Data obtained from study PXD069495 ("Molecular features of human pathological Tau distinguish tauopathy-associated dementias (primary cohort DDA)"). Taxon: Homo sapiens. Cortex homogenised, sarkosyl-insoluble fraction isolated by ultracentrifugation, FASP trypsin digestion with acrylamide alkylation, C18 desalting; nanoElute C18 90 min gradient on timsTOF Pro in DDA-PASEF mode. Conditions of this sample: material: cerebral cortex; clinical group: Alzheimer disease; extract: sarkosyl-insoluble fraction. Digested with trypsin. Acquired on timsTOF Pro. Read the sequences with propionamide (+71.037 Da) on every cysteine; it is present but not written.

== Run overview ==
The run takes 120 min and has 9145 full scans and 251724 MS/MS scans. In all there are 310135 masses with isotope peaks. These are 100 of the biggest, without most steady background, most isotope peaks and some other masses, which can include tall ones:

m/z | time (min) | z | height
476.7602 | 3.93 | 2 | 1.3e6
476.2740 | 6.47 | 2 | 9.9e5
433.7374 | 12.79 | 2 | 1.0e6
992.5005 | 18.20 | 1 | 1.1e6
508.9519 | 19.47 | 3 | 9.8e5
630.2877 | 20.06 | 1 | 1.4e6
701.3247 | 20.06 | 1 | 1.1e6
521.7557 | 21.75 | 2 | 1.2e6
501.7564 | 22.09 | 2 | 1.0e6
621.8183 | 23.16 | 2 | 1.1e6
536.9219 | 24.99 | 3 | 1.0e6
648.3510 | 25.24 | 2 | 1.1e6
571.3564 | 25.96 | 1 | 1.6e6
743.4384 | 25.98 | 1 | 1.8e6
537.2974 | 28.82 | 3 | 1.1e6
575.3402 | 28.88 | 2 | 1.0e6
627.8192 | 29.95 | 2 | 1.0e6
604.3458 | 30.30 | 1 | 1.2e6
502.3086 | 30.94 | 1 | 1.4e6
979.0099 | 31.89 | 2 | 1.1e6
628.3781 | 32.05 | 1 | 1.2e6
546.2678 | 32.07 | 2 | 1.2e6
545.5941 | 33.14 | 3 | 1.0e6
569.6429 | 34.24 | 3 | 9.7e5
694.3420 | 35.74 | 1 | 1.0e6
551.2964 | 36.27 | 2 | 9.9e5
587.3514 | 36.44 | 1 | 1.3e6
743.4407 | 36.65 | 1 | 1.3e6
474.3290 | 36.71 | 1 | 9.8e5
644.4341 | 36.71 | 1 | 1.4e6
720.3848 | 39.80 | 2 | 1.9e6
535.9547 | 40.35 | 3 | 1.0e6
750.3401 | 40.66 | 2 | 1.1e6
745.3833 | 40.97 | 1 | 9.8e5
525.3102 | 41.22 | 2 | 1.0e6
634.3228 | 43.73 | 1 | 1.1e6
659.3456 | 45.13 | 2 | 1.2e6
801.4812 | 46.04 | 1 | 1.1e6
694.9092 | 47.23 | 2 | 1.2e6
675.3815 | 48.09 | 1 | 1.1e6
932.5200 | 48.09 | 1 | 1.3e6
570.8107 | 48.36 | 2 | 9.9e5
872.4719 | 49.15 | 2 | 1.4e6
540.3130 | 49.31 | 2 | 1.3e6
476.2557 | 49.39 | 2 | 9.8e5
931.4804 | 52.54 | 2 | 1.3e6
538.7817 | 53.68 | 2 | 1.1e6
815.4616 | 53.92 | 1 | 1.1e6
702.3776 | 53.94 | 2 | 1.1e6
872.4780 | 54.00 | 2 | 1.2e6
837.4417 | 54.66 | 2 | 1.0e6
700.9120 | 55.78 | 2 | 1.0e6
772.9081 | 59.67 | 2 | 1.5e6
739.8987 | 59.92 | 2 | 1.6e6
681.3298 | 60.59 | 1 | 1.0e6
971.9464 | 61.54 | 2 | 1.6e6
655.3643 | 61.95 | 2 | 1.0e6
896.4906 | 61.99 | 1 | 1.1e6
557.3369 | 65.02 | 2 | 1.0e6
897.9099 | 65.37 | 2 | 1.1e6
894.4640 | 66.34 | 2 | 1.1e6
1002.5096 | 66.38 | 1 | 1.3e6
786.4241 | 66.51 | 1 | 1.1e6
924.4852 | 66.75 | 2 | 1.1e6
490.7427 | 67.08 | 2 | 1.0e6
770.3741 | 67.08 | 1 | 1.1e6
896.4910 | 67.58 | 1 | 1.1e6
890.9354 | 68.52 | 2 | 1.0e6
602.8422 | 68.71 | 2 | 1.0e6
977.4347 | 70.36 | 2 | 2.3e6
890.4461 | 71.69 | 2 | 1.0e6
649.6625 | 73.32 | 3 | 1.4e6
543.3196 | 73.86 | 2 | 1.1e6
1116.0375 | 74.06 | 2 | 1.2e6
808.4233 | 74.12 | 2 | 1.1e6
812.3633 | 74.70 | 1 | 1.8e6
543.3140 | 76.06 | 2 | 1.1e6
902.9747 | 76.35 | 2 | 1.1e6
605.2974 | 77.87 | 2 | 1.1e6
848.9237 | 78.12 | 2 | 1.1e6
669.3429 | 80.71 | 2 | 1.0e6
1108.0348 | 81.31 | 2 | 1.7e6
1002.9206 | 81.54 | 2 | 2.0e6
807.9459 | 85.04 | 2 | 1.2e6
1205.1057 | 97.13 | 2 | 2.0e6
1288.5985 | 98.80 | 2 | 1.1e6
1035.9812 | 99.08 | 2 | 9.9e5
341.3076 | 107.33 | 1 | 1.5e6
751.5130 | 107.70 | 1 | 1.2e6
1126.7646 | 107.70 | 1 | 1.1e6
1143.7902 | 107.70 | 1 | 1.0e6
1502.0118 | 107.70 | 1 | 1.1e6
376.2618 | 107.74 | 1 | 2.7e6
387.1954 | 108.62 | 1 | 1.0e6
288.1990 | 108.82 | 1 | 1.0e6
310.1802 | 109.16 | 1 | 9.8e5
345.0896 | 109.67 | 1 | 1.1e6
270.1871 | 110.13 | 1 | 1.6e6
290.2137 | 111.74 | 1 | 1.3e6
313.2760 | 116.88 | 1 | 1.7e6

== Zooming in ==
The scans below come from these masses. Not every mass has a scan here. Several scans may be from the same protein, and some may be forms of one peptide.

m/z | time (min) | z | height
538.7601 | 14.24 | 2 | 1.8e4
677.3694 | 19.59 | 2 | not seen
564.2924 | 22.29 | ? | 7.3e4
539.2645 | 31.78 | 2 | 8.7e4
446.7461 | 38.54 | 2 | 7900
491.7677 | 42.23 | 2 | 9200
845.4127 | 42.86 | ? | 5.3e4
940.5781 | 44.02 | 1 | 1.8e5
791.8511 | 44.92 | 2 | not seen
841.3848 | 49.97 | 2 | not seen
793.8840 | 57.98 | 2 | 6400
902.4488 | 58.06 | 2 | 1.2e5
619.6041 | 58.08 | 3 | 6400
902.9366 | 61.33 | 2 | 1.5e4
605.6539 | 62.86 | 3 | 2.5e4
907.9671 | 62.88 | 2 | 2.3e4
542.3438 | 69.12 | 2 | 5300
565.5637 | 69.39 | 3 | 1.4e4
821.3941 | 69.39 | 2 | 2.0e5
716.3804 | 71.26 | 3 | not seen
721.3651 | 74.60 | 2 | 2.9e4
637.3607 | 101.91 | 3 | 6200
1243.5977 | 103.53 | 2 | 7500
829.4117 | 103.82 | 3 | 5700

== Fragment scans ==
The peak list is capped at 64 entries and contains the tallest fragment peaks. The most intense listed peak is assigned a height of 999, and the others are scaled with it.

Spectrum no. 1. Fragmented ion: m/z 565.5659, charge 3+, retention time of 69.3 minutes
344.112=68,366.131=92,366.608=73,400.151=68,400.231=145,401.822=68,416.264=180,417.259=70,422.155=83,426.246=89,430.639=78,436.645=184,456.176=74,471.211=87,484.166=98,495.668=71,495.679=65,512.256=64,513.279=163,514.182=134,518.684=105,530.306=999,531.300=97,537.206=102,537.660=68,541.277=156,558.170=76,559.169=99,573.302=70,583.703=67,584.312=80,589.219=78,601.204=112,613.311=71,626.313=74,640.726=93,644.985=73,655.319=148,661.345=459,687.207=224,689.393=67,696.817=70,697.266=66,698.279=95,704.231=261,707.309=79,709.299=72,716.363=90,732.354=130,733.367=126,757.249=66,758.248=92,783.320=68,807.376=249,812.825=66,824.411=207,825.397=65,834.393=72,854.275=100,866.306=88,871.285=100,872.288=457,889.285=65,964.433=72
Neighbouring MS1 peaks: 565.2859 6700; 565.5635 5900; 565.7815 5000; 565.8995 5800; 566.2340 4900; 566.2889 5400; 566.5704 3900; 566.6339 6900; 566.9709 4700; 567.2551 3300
Matches:
1) AGDFLEANYMNLQR plus an iron(III) ion in place of three protons (+52.911 Da), site not determined, low, 40%
Interpreted peaks: 416.264: y3+, 513.279: y4-NH3+, 530.306: y4+, 626.313: y10++, 661.345: y5+, 757.249: b7+, 807.376: y6-NH3+, 824.411: y6+, 871.285: b8+

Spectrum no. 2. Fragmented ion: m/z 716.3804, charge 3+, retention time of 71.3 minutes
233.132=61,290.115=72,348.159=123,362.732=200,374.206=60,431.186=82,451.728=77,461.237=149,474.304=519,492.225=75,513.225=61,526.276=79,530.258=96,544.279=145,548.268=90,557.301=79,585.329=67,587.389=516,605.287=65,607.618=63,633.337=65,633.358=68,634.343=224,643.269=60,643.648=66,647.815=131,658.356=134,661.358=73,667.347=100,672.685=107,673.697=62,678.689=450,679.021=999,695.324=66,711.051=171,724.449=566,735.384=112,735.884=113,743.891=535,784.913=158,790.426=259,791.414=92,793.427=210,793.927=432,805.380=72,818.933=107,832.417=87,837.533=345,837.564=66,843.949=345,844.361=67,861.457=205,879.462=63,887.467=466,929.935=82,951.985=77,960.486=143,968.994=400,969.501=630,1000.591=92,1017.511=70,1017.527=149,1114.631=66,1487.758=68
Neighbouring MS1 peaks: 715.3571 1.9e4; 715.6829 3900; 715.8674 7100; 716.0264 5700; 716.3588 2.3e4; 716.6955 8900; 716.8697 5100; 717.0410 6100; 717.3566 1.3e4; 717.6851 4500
Matches:
1) LPYSTVGNSNNYLHLSVLR, very high, 99%
Interpreted peaks: 362.732: y6++, 374.206: b3+, 461.237: b4+, 474.304: y4+, 544.279: b5-H2O+, 548.268: internal PYSTV, 587.389: y5+, 633.358: a6+, 658.356: y11++, 661.358: b6+, 678.689: y18+++, 679.021: y18+++ isotope, 724.449: y6+, 735.384: y13-NH3++, 735.884: y13-NH3++ isotope, 743.891: y13++, 784.913: y14-NH3++, 793.427: y14++, 832.417: b8+, 837.533: y7+, 843.949: y15++, 887.467: y16++, 960.486: y17-NH3++, 968.994: y17++, 969.501: y17++ isotope, 1000.591: y8+, 1017.527: y18++, 1114.631: y9+

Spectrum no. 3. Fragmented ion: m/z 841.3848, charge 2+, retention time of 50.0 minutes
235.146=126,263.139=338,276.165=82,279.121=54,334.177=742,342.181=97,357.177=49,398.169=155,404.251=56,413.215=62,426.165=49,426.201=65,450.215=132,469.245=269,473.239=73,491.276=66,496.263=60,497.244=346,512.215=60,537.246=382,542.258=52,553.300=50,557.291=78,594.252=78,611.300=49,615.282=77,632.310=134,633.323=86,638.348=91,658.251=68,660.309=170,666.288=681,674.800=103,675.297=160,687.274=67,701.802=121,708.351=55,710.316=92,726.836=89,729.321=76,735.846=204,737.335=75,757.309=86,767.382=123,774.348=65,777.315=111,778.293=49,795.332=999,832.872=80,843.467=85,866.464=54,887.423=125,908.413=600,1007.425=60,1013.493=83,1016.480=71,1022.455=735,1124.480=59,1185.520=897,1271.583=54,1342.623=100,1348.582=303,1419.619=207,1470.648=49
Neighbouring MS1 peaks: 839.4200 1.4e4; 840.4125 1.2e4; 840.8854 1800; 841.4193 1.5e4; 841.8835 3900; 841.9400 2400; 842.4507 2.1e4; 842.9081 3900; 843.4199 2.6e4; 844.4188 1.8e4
Matches:
1) VYAYYNLEESCTR, very high, 99%
Interpreted peaks: 235.146: a2+, 263.139: b2+, 276.165: y2+, 334.177: b3+, 357.177: internal NLE, 398.169: y6++, 450.215: y3+, 469.245: a4+, 497.244: b4+, 512.215: internal AYYN, 537.246: y4+, 632.310: a5+, 660.309: b5+, 666.288: y5+, 674.800: y10++, 675.297: y10++ isotope, 701.802: y11-NH3++, 710.316: y11++, 757.309: b6-NH3+, 774.348: b6+, 777.315: y6-H2O+, 778.293: y6-NH3+, 795.332: y6+, 832.872: p-NH3++, 887.423: b7+, 908.413: y7+, 1016.480: b8+, 1022.455: y8+, 1185.520: y9+, 1348.582: y10+, 1419.619: y11+

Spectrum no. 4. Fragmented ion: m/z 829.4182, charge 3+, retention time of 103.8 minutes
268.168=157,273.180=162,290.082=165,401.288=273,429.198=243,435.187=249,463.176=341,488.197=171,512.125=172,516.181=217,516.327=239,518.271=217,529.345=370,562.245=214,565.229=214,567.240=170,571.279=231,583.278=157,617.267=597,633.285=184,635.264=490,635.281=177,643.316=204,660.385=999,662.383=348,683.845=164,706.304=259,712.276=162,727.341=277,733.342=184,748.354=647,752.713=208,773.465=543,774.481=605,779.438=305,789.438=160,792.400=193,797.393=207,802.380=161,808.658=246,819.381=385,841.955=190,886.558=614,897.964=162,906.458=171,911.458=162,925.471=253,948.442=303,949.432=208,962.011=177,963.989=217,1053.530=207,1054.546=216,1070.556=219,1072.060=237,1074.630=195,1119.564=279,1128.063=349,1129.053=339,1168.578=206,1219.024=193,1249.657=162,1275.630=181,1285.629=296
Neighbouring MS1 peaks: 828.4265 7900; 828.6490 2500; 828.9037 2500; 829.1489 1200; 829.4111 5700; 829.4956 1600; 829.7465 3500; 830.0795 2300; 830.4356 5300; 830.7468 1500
Matches:
1) GICVADPFEVTVMQDFFIDLR, low, 60%
Interpreted peaks: 518.271: y8-H2O++, 683.845: y11-H2O++, 727.341: b7+, 925.471: y7+, 1053.530: y8+
Probable co-eluting peptide: TAFDEAIAELDTLNEDSYKDSTLIMQLLR/4 at m/z 829.67, with 401.288: y3+, 435.187: b4+, 529.345: y4+, 635.264: b6+, 660.385: y5+, 748.354: b7+, 773.465: y6+, 886.558: y7+, 1074.630: y9+

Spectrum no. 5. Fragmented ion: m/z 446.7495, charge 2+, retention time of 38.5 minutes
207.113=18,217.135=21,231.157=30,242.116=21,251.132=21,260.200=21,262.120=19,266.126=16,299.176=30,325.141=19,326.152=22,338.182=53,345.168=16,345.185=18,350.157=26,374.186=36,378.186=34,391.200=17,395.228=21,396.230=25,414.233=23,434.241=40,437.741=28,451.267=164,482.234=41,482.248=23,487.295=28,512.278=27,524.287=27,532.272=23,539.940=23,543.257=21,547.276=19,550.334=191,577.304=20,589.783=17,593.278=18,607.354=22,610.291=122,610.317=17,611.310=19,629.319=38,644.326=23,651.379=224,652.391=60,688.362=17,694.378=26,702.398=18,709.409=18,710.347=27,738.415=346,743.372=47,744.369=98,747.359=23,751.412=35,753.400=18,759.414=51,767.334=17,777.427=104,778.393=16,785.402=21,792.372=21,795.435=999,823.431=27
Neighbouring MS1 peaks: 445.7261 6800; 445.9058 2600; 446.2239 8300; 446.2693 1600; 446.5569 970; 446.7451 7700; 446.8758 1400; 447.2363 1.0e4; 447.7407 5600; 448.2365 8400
Matches:
1) PGSTVLYR, very high, 99%
Interpreted peaks: 242.116: b3+, 338.182: y2+, 434.241: y3-NH3+, 437.741: p-H2O++, 451.267: y3+, 550.334: y4+, 651.379: y5+, 738.415: y6+, 777.427: y7-H2O+, 795.435: y7+

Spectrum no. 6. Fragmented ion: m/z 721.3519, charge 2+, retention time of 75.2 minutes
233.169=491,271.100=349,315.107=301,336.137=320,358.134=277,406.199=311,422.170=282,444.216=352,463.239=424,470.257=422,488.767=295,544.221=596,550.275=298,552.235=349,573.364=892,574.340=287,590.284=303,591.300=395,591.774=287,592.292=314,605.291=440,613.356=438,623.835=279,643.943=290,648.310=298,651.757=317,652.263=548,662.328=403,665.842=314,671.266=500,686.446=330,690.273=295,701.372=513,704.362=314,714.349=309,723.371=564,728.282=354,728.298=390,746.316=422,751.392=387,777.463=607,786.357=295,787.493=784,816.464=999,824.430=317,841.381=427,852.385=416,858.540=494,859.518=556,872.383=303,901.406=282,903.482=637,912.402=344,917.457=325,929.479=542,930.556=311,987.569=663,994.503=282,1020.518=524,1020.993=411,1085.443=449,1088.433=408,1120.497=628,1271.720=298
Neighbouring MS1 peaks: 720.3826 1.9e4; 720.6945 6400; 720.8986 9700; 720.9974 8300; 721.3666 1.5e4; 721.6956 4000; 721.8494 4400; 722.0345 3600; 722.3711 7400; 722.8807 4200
Matches:
1) LFMAQALQEYNN, high, 90%
Interpreted peaks: 233.169: a2+, 463.239: b4+, 591.300: b5+, 662.328: b6+, 903.482: b8+
Probable co-eluting peptide: CEVMHGIEDSEATLEVVVK/3 at m/z 720.36, with 573.364: y5+, 671.266: b5+, 686.446: y6+, 728.282: b6+, 787.493: y7+, 987.569: y9+, 1085.443: b9+

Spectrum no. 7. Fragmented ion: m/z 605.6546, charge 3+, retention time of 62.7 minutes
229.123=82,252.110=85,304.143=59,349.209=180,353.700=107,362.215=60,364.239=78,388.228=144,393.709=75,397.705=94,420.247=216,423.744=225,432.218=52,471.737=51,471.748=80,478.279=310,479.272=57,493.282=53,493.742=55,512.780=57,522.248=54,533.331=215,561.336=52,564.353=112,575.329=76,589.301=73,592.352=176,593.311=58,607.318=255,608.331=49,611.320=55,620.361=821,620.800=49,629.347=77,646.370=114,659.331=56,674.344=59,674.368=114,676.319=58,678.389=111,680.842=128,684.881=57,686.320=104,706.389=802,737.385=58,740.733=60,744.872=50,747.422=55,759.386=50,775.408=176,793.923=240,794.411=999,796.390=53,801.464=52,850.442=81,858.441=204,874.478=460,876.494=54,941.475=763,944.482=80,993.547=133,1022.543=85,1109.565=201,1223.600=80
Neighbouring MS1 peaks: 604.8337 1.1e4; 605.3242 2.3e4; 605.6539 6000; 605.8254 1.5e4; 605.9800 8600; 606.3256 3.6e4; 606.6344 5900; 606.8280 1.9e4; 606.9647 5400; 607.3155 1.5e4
Matches:
1) VELLHNPAFCSLATTK, very high, 99%
Interpreted peaks: 229.123: b2+, 252.110: internal HN, 349.209: y3+, 353.700: b6++, 393.709: b7-NH3++, 397.705: y7++, 420.247: y4+, 478.279: internal LLHN, 493.282: internal ELLH, 533.331: y5+, 564.353: a5+, 589.301: b10-H2O++, 592.352: b5+, 620.361: y6+, 680.842: y12++, 706.389: b6+, 737.385: y13++, 775.408: b14-H2O++, 793.923: y14++, 794.411: y7+, 858.441: y15++, 874.478: b8+, 941.475: y8+, 1109.565: y10+, 1223.600: y11+

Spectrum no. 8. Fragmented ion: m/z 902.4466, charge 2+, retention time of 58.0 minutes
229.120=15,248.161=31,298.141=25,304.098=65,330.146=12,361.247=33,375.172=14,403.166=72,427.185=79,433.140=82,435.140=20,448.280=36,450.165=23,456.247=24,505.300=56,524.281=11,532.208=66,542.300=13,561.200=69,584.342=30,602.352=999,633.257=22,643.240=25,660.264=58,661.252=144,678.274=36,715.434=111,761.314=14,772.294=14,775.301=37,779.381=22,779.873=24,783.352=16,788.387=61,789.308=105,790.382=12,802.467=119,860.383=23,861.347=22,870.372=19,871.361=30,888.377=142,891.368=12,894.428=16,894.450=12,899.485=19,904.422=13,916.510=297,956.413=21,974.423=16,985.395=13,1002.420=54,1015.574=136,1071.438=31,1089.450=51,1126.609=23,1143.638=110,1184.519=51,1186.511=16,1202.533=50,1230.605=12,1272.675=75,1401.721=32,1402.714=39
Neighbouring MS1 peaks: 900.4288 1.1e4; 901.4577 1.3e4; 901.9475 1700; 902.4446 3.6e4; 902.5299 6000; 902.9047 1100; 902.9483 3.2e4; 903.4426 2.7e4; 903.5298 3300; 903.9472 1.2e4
Matches:
1) DICEEQVNSLPGSITK, very high, 99%
Interpreted peaks: 229.120: b2+, 248.161: y2+, 304.098: internal CE, 361.247: y3+, 375.172: a3+, 403.166: b3+, 433.140: internal CEE, 448.280: y4+, 456.247: internal PGSIT, 505.300: y5+, 532.208: b4+, 561.200: internal CEEQ, 584.342: y6-H2O+, 602.352: y6+, 633.257: a5+, 643.240: b5-H2O+, 661.252: b5+, 715.434: y7+, 761.314: a6+, 779.381: y14-H2O++, 779.873: y14-NH3++, 788.387: y14++, 789.308: b6+, 802.467: y8+, 860.383: a7+, 870.372: b7-H2O+, 888.377: b7+, 899.485: y9-NH3+, 916.510: y9+, 974.423: a8+, 985.395: b8-NH3+, 1002.420: b8+, 1015.574: y10+, 1071.438: b9-H2O+, 1089.450: b9+, 1126.609: y11-NH3+, 1143.638: y11+, 1184.519: b10-H2O+, 1202.533: b10+, 1272.675: y12+, 1401.721: y13+, 1402.714: y13+ isotope

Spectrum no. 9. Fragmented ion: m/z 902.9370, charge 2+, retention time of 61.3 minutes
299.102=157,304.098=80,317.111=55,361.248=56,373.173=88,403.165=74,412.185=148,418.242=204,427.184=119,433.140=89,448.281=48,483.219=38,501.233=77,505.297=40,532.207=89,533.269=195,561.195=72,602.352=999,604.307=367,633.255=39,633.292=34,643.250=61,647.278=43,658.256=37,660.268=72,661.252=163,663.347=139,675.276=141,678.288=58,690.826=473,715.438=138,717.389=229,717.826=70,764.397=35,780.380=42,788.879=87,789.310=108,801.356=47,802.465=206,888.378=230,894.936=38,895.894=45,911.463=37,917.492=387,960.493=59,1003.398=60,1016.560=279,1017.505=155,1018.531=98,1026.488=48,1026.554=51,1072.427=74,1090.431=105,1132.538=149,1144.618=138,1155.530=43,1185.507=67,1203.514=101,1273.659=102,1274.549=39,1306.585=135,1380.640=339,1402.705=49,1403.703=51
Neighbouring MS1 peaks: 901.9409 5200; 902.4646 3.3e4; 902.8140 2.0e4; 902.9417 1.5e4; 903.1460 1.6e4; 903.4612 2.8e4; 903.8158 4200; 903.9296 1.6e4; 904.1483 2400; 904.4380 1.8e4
Compared with scan 8, the neutral mass is about 0.98 Da heavier. Recurring here: scan 8's b6+, b7+, y3+, y4+, y5+, y6+, y7+ and y8+. Moved by the same mass: scan 8's b8+ to 1003.398, b9+ to 1090.431, b10+ to 1203.514, y9+ to 917.492, y10+ to 1016.560.
Matches:
1) DICEEQVN(deam)SLPGSITK, very high, 99%
Interpreted peaks: 304.098: internal CE, 361.248: y3+, 403.165: b3+, 433.140: internal CEE, 448.281: y4+, 505.297: y5+, 532.207: b4+, 561.195: internal CEEQ, 602.352: y6+, 633.255: a5+, 661.252: b5+, 715.438: y7+, 788.879: y14++, 789.310: b6+, 802.465: y8+, 888.378: b7+, 917.492: y9+, 1003.398: b8+, 1016.560: y10+, 1072.427: b9-H2O+, 1090.431: b9+, 1144.618: y11+, 1185.507: b10-H2O+, 1203.514: b10+, 1273.659: y12+, 1402.705: y13+, 1403.703: y13+ isotope

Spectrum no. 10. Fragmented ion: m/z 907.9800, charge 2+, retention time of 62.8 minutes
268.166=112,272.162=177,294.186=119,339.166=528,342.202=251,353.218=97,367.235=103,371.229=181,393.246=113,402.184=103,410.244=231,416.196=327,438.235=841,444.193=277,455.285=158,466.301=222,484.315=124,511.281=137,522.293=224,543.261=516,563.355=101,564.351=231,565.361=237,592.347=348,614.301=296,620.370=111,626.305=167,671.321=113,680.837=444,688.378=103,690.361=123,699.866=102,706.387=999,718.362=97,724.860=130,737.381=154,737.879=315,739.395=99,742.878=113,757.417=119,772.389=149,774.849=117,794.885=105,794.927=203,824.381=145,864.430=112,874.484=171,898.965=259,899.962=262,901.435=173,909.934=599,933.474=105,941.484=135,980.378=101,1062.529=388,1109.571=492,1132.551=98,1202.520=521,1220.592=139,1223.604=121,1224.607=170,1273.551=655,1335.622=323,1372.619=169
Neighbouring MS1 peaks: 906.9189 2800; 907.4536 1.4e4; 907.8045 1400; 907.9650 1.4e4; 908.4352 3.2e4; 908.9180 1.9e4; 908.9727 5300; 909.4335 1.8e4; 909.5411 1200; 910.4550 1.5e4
The same neutral mass as scan 7, in a different charge state and at about the same time. Shared peaks include scan 7's b6+, b8+, y6+, y8+, y10+, y11+, y12++ and y13++.
Matches:
1) VELLHNPAFCSLATTK, high, 90%
Interpreted peaks: 272.162: internal SLA, 342.202: b3+, 455.285: b4+, 511.281: b9++, 564.351: a5+, 592.347: b5+, 620.370: y6+, 680.837: y12++, 688.378: b6-H2O+, 706.387: b6+, 724.860: b13-H2O++, 737.381: y13++, 874.484: b8+, 898.965: p-H2O++, 941.484: y8+, 1109.571: y10+, 1223.604: y11+, 1224.607: y11+ isotope

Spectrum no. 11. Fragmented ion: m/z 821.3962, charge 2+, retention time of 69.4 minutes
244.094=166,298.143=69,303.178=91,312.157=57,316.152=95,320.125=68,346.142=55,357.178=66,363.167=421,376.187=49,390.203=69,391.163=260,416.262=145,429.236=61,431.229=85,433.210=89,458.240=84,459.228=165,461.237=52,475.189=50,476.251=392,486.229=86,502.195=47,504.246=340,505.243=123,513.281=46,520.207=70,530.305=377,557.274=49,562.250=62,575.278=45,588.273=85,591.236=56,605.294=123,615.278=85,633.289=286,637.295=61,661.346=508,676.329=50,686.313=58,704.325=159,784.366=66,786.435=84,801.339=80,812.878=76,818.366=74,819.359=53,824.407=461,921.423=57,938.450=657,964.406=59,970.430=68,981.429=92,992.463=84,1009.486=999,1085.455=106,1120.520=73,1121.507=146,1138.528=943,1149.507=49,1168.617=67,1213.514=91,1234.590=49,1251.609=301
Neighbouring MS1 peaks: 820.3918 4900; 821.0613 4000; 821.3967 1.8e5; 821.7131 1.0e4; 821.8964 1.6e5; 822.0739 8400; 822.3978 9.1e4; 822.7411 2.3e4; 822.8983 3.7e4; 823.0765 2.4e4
Matches:
1) AGDFLEANYMNLQR, very high, 99%
Interpreted peaks: 244.094: b3+, 303.178: y2+, 320.125: internal GDF, 363.167: a4+, 376.187: internal DFL, 390.203: internal FLE, 391.163: b4+, 416.262: y3+, 433.210: internal GDFL, 461.237: internal FLEA, 476.251: a5+, 486.229: b5-H2O+, 504.246: b5+, 505.243: y8++, 513.281: y4-NH3+, 530.305: y4+, 605.294: a6+, 615.278: b6-H2O+, 633.289: b6+, 661.346: y5+, 676.329: a7+, 686.313: b7-H2O+, 704.325: b7+, 801.339: b8-NH3+, 812.878: p-NH3++, 818.366: b8+, 824.407: y6+, 921.423: y7-NH3+, 938.450: y7+, 964.406: b9-NH3+, 981.429: b9+, 992.463: y8-NH3+, 1009.486: y8+, 1120.520: y9-H2O+, 1121.507: y9-NH3+, 1138.528: y9+, 1234.590: y10-NH3+, 1251.609: y10+

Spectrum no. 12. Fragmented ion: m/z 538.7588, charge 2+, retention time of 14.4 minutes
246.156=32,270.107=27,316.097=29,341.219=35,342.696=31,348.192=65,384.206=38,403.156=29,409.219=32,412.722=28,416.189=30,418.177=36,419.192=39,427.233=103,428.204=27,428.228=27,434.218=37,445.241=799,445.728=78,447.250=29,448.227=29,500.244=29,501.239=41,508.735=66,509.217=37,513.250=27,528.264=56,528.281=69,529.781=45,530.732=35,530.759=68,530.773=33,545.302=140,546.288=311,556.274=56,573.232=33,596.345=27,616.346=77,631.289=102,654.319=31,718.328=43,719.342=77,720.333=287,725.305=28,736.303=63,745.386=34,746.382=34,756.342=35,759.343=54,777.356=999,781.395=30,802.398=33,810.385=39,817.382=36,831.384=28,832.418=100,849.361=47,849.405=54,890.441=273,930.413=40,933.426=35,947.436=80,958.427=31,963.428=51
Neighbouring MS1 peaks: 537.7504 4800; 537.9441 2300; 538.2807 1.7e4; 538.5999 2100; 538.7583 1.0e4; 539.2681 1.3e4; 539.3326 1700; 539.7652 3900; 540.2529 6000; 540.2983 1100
Matches:
1) ADIGCTPGSGK, very high, 99%
Interpreted peaks: 348.192: y4+, 427.233: y5-H2O+, 445.241: y5+, 445.728: y9++, 528.281: y6-H2O+, 546.288: y6+, 720.333: y7+, 759.343: y8-H2O+, 777.356: y8+, 890.441: y9+, 930.413: b10+

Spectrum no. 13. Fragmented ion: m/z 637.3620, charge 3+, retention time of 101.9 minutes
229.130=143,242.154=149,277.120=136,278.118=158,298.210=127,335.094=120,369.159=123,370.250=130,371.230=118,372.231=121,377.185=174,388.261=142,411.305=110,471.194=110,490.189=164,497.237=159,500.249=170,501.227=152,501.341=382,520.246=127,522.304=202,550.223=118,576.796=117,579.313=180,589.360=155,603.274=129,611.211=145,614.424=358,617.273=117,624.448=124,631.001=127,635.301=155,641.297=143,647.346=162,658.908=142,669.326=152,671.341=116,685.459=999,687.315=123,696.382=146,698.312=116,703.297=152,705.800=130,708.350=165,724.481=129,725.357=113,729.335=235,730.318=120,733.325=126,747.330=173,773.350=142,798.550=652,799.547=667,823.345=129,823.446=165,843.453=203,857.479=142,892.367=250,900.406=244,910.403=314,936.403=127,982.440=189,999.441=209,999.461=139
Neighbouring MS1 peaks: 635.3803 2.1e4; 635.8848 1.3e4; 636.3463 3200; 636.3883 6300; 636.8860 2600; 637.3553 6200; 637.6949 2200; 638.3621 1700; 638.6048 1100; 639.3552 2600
Matches:
1) YNVEATSYALLALLQLK, very high, 99%
Interpreted peaks: 278.118: b2+, 370.250: y3-H2O+, 371.230: y3-NH3+, 377.185: b3+, 388.261: y3+, 501.341: y4+, 614.424: y5+, 658.908: y12-NH3++, 685.459: y6+, 747.330: b7-H2O+, 798.550: y7+, 799.547: y7+ isotope, 910.403: b8-H2O+, 999.441: b9+

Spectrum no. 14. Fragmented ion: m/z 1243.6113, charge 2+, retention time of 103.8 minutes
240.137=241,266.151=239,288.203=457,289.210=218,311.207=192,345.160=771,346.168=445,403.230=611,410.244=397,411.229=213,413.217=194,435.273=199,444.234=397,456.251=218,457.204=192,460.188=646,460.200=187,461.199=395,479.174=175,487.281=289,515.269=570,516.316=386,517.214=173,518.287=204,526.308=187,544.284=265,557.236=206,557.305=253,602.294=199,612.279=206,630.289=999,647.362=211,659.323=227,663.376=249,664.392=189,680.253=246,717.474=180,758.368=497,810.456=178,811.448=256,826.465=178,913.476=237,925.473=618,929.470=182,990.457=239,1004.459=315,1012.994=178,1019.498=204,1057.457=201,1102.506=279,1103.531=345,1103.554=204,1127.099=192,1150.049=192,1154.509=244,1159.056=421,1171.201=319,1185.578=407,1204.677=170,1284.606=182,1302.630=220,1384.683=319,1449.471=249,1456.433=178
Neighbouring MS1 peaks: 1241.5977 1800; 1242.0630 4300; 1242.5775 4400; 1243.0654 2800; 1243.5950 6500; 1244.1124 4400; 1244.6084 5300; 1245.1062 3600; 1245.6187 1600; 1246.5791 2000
Matches:
1) GICVADPFEVTVMQDFFIDLR, very high, 99%
Interpreted peaks: 288.203: y2+, 345.160: b3+, 403.230: y3+, 444.234: b4+, 460.188: internal CVAD, 515.269: b5+, 516.316: y4+, 602.294: a6+, 612.279: b6-H2O+, 630.289: b6+, 663.376: y5+, 810.456: y6+, 925.473: y7+, 1012.994: y17-H2O++, 1102.506: b10+, 1150.049: y19-NH3++, 1185.578: b11-H2O+, 1284.606: b12-H2O+, 1302.630: b12+, 1384.683: y11+

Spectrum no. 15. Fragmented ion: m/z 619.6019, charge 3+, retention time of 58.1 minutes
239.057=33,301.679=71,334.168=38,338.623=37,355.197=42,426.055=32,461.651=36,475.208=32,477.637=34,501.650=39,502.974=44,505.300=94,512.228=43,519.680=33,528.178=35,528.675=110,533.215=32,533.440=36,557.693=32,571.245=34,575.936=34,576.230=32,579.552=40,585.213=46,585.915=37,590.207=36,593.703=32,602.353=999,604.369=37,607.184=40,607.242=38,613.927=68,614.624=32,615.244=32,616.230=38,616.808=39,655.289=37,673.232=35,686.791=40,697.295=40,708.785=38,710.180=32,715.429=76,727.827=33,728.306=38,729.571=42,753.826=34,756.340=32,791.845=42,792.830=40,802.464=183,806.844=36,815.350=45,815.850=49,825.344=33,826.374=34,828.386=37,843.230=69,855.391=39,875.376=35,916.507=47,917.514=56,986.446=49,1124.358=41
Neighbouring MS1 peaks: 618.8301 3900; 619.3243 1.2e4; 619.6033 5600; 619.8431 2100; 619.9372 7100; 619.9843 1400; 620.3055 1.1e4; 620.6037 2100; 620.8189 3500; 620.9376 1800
Matches:
1) DICEEQVNSLPGSITK with an iron(III) ion in place of three protons (+52.911 Da); the site is not settled, low, 40%
Interpreted peaks: 301.679: y6++, 355.197: internal SLPG, 505.300: y5+, 602.353: y6+, 613.927: p-NH3+++, 715.429: y7+, 727.827: y13++, 802.464: y8+, 916.507: y9+, 1124.358: b9-H2O+

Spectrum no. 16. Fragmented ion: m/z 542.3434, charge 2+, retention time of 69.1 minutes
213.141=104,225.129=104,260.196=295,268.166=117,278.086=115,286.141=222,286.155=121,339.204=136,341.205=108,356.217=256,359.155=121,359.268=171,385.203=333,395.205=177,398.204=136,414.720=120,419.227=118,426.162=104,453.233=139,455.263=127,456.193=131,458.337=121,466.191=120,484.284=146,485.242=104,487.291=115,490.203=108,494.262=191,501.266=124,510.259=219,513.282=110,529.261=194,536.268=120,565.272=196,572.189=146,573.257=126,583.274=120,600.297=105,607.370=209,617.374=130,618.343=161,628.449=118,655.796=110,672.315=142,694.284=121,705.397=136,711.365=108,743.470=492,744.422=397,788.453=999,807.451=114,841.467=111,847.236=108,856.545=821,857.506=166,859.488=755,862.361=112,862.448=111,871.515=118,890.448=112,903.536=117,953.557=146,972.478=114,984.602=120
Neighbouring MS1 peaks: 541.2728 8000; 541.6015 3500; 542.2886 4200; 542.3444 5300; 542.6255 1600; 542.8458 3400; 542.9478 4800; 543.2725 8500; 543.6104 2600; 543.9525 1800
Matches:
1) VQIDGLVVLK, very high, 99%
Interpreted peaks: 260.196: y2+, 359.268: y3+, 458.337: y4+, 628.449: y6+, 743.470: y7+, 807.451: b8-NH3+, 856.545: y8+, 984.602: y9+

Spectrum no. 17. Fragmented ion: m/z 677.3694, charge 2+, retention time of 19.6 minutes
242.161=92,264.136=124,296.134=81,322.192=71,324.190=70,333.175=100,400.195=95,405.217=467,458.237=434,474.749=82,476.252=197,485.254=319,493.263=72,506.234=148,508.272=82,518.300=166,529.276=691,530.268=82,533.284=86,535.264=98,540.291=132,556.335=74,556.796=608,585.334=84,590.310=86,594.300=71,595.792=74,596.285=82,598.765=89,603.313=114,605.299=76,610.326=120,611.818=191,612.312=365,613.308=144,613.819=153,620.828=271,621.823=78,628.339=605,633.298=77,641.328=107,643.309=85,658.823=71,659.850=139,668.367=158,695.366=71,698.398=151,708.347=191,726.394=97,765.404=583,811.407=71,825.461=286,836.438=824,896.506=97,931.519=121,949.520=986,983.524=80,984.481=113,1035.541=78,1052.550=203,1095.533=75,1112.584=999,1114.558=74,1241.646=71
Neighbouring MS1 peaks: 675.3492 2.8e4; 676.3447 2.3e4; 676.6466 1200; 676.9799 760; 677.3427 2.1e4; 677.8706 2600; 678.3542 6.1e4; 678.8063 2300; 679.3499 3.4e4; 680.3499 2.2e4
Matches: no peptide assigned

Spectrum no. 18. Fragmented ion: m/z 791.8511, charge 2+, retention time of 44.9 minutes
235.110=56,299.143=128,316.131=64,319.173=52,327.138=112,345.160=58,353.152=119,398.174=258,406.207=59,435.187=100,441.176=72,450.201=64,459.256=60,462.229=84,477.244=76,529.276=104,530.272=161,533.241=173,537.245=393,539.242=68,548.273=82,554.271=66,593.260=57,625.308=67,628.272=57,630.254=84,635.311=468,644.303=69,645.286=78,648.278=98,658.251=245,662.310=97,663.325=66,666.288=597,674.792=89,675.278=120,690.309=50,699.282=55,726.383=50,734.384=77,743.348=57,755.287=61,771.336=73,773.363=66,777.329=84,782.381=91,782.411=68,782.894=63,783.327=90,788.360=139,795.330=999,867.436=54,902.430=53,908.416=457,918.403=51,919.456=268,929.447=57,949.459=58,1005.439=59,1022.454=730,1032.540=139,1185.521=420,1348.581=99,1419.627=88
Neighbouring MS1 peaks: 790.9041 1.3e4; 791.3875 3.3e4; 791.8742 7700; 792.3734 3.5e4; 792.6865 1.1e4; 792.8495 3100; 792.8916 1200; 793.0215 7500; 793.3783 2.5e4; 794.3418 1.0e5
Against scan 3, the neutral mass is about 99.07 Da lighter. The peaks in common include scan 3's y5+, y6+, y7+, y8+, y9+, y10+, y10++ and y11+. Moved by the same mass: scan 3's b3+ to 235.110 (b2+ here), b4+ to 398.174 (b3+ here), b6+ to 675.278 (b5+ here), b7+ to 788.360 (b6+ here).
Matches:
1) YAYYNLEESCTR, very high, 99%
Interpreted peaks: 235.110: b2+, 398.174: b3+, 441.176: internal YYN, 537.245: y4+, 593.260: y9++, 648.278: y5-H2O+, 658.251: b5-NH3+, 666.288: y5+, 674.792: y10++, 675.278: b5+, 771.336: b6-NH3+, 777.329: y6-H2O+, 783.327: p-NH3++, 788.360: b6+, 795.330: y6+, 908.416: y7+, 1005.439: y8-NH3+, 1022.454: y8+, 1185.521: y9+, 1348.581: y10+, 1419.627: y11+

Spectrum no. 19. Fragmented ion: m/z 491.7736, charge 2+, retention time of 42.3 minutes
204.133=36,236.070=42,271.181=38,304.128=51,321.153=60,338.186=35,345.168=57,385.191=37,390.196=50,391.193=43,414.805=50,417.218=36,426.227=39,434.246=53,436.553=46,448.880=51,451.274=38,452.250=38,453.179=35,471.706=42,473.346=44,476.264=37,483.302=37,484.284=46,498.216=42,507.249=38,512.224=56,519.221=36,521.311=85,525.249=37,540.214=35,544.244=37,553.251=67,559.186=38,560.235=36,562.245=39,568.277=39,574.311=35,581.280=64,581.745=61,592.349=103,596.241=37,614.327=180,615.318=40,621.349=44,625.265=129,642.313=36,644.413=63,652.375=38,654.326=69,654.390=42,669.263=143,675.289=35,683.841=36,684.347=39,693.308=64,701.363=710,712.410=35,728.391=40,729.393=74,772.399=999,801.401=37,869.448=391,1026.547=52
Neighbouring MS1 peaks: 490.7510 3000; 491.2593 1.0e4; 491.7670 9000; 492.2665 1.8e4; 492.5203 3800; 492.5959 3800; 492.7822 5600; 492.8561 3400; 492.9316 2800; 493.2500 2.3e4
Matches:
1) LPASYLYR, very high, 99%
Interpreted peaks: 321.153: y2-NH3+, 338.186: y2+, 426.227: y7-H2O++, 434.246: y3-NH3+, 451.274: y3+, 614.327: y4+, 684.347: y5-NH3+, 701.363: y5+, 772.399: y6+, 869.448: y7+

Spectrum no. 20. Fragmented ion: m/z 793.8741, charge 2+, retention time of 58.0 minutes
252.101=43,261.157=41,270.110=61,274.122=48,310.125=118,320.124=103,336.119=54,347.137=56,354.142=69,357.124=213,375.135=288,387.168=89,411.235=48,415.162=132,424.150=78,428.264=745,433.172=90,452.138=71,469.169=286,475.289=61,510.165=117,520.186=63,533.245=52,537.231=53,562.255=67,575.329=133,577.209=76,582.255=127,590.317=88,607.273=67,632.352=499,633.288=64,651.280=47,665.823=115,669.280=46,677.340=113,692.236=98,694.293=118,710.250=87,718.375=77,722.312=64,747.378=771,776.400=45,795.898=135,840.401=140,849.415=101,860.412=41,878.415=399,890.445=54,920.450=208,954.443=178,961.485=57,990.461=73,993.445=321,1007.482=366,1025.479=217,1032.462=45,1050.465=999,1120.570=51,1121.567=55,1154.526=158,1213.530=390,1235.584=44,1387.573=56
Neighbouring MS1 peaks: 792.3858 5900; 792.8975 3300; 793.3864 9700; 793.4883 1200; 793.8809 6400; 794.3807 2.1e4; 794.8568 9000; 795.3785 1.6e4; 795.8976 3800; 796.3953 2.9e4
Matches:
1) GDFLEANYM(ox)NLQR, high, 90%
Interpreted peaks: 320.124: b3+, 562.255: b5+, 633.288: b6+, 677.340: y5+, 776.400: y6-CH4SO+, 840.401: y6+, 890.445: y7-CH4SO+, 954.443: y7+, 961.485: y8-CH4SO+, 1025.479: y8+, 1154.526: y9+

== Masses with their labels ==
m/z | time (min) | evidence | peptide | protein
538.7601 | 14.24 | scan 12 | ADIGCTPGSGK | C3
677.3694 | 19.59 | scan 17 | unassigned | -
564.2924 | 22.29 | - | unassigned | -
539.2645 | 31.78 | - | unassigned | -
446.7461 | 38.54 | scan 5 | PGSTVLYR | C3
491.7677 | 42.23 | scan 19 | LPASYLYR | RFTN2
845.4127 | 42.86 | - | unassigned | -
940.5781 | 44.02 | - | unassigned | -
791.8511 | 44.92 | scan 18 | YAYYNLEESCTR | C3
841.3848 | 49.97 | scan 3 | VYAYYNLEESCTR | C3
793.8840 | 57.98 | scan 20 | GDFLEANYM(ox)NLQR | C3
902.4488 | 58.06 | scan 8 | DICEEQVNSLPGSITK | C3
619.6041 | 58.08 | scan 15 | DICEEQVNSLPGSITK and an iron(III) ion in place of three protons (+52.911 Da), position not fixed by the fragments (only a guess) | C3, if the peptide is right
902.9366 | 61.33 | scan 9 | DICEEQVN(deam)SLPGSITK | C3
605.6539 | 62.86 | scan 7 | VELLHNPAFCSLATTK | C3
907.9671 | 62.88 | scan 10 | VELLHNPAFCSLATTK | C3
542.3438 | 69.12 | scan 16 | VQIDGLVVLK | EIF3H
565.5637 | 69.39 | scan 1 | AGDFLEANYMNLQR and an iron(III) ion in place of three protons (+52.911 Da), position not fixed by the fragments (only a guess) | C3, if the peptide is right
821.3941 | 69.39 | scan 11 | AGDFLEANYMNLQR | C3
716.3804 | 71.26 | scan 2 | LPYSTVGNSNNYLHLSVLR | C3
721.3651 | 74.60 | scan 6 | LFMAQALQEYNN | EIF3H
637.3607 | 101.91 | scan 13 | YNVEATSYALLALLQLK | C3
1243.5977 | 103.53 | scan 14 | GICVADPFEVTVMQDFFIDLR | C3
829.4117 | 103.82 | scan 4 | GICVADPFEVTVMQDFFIDLR (uncertain) | C3, if the peptide is right

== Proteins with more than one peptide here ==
- Scans 2, 3, 5, 7, 8, 9, 10, 11, 12, 13, 14, 18 and 20: 11 peptides of Complement C3 (C3, P01024). These scans cover residues 141-148, 444-462, 623-633, 814-834, 864-879, 1156-1185, 1228-1244 and 1479-1491 of its 1663 residues. Scans 1, 4 and 15 may belong here too.
- Scans 6 and 16: 2 peptides of Eukaryotic translation initiation factor 3 subunit H (EIF3H, O15372). These scans cover residues 39-48 and 341-352 of its 352 residues.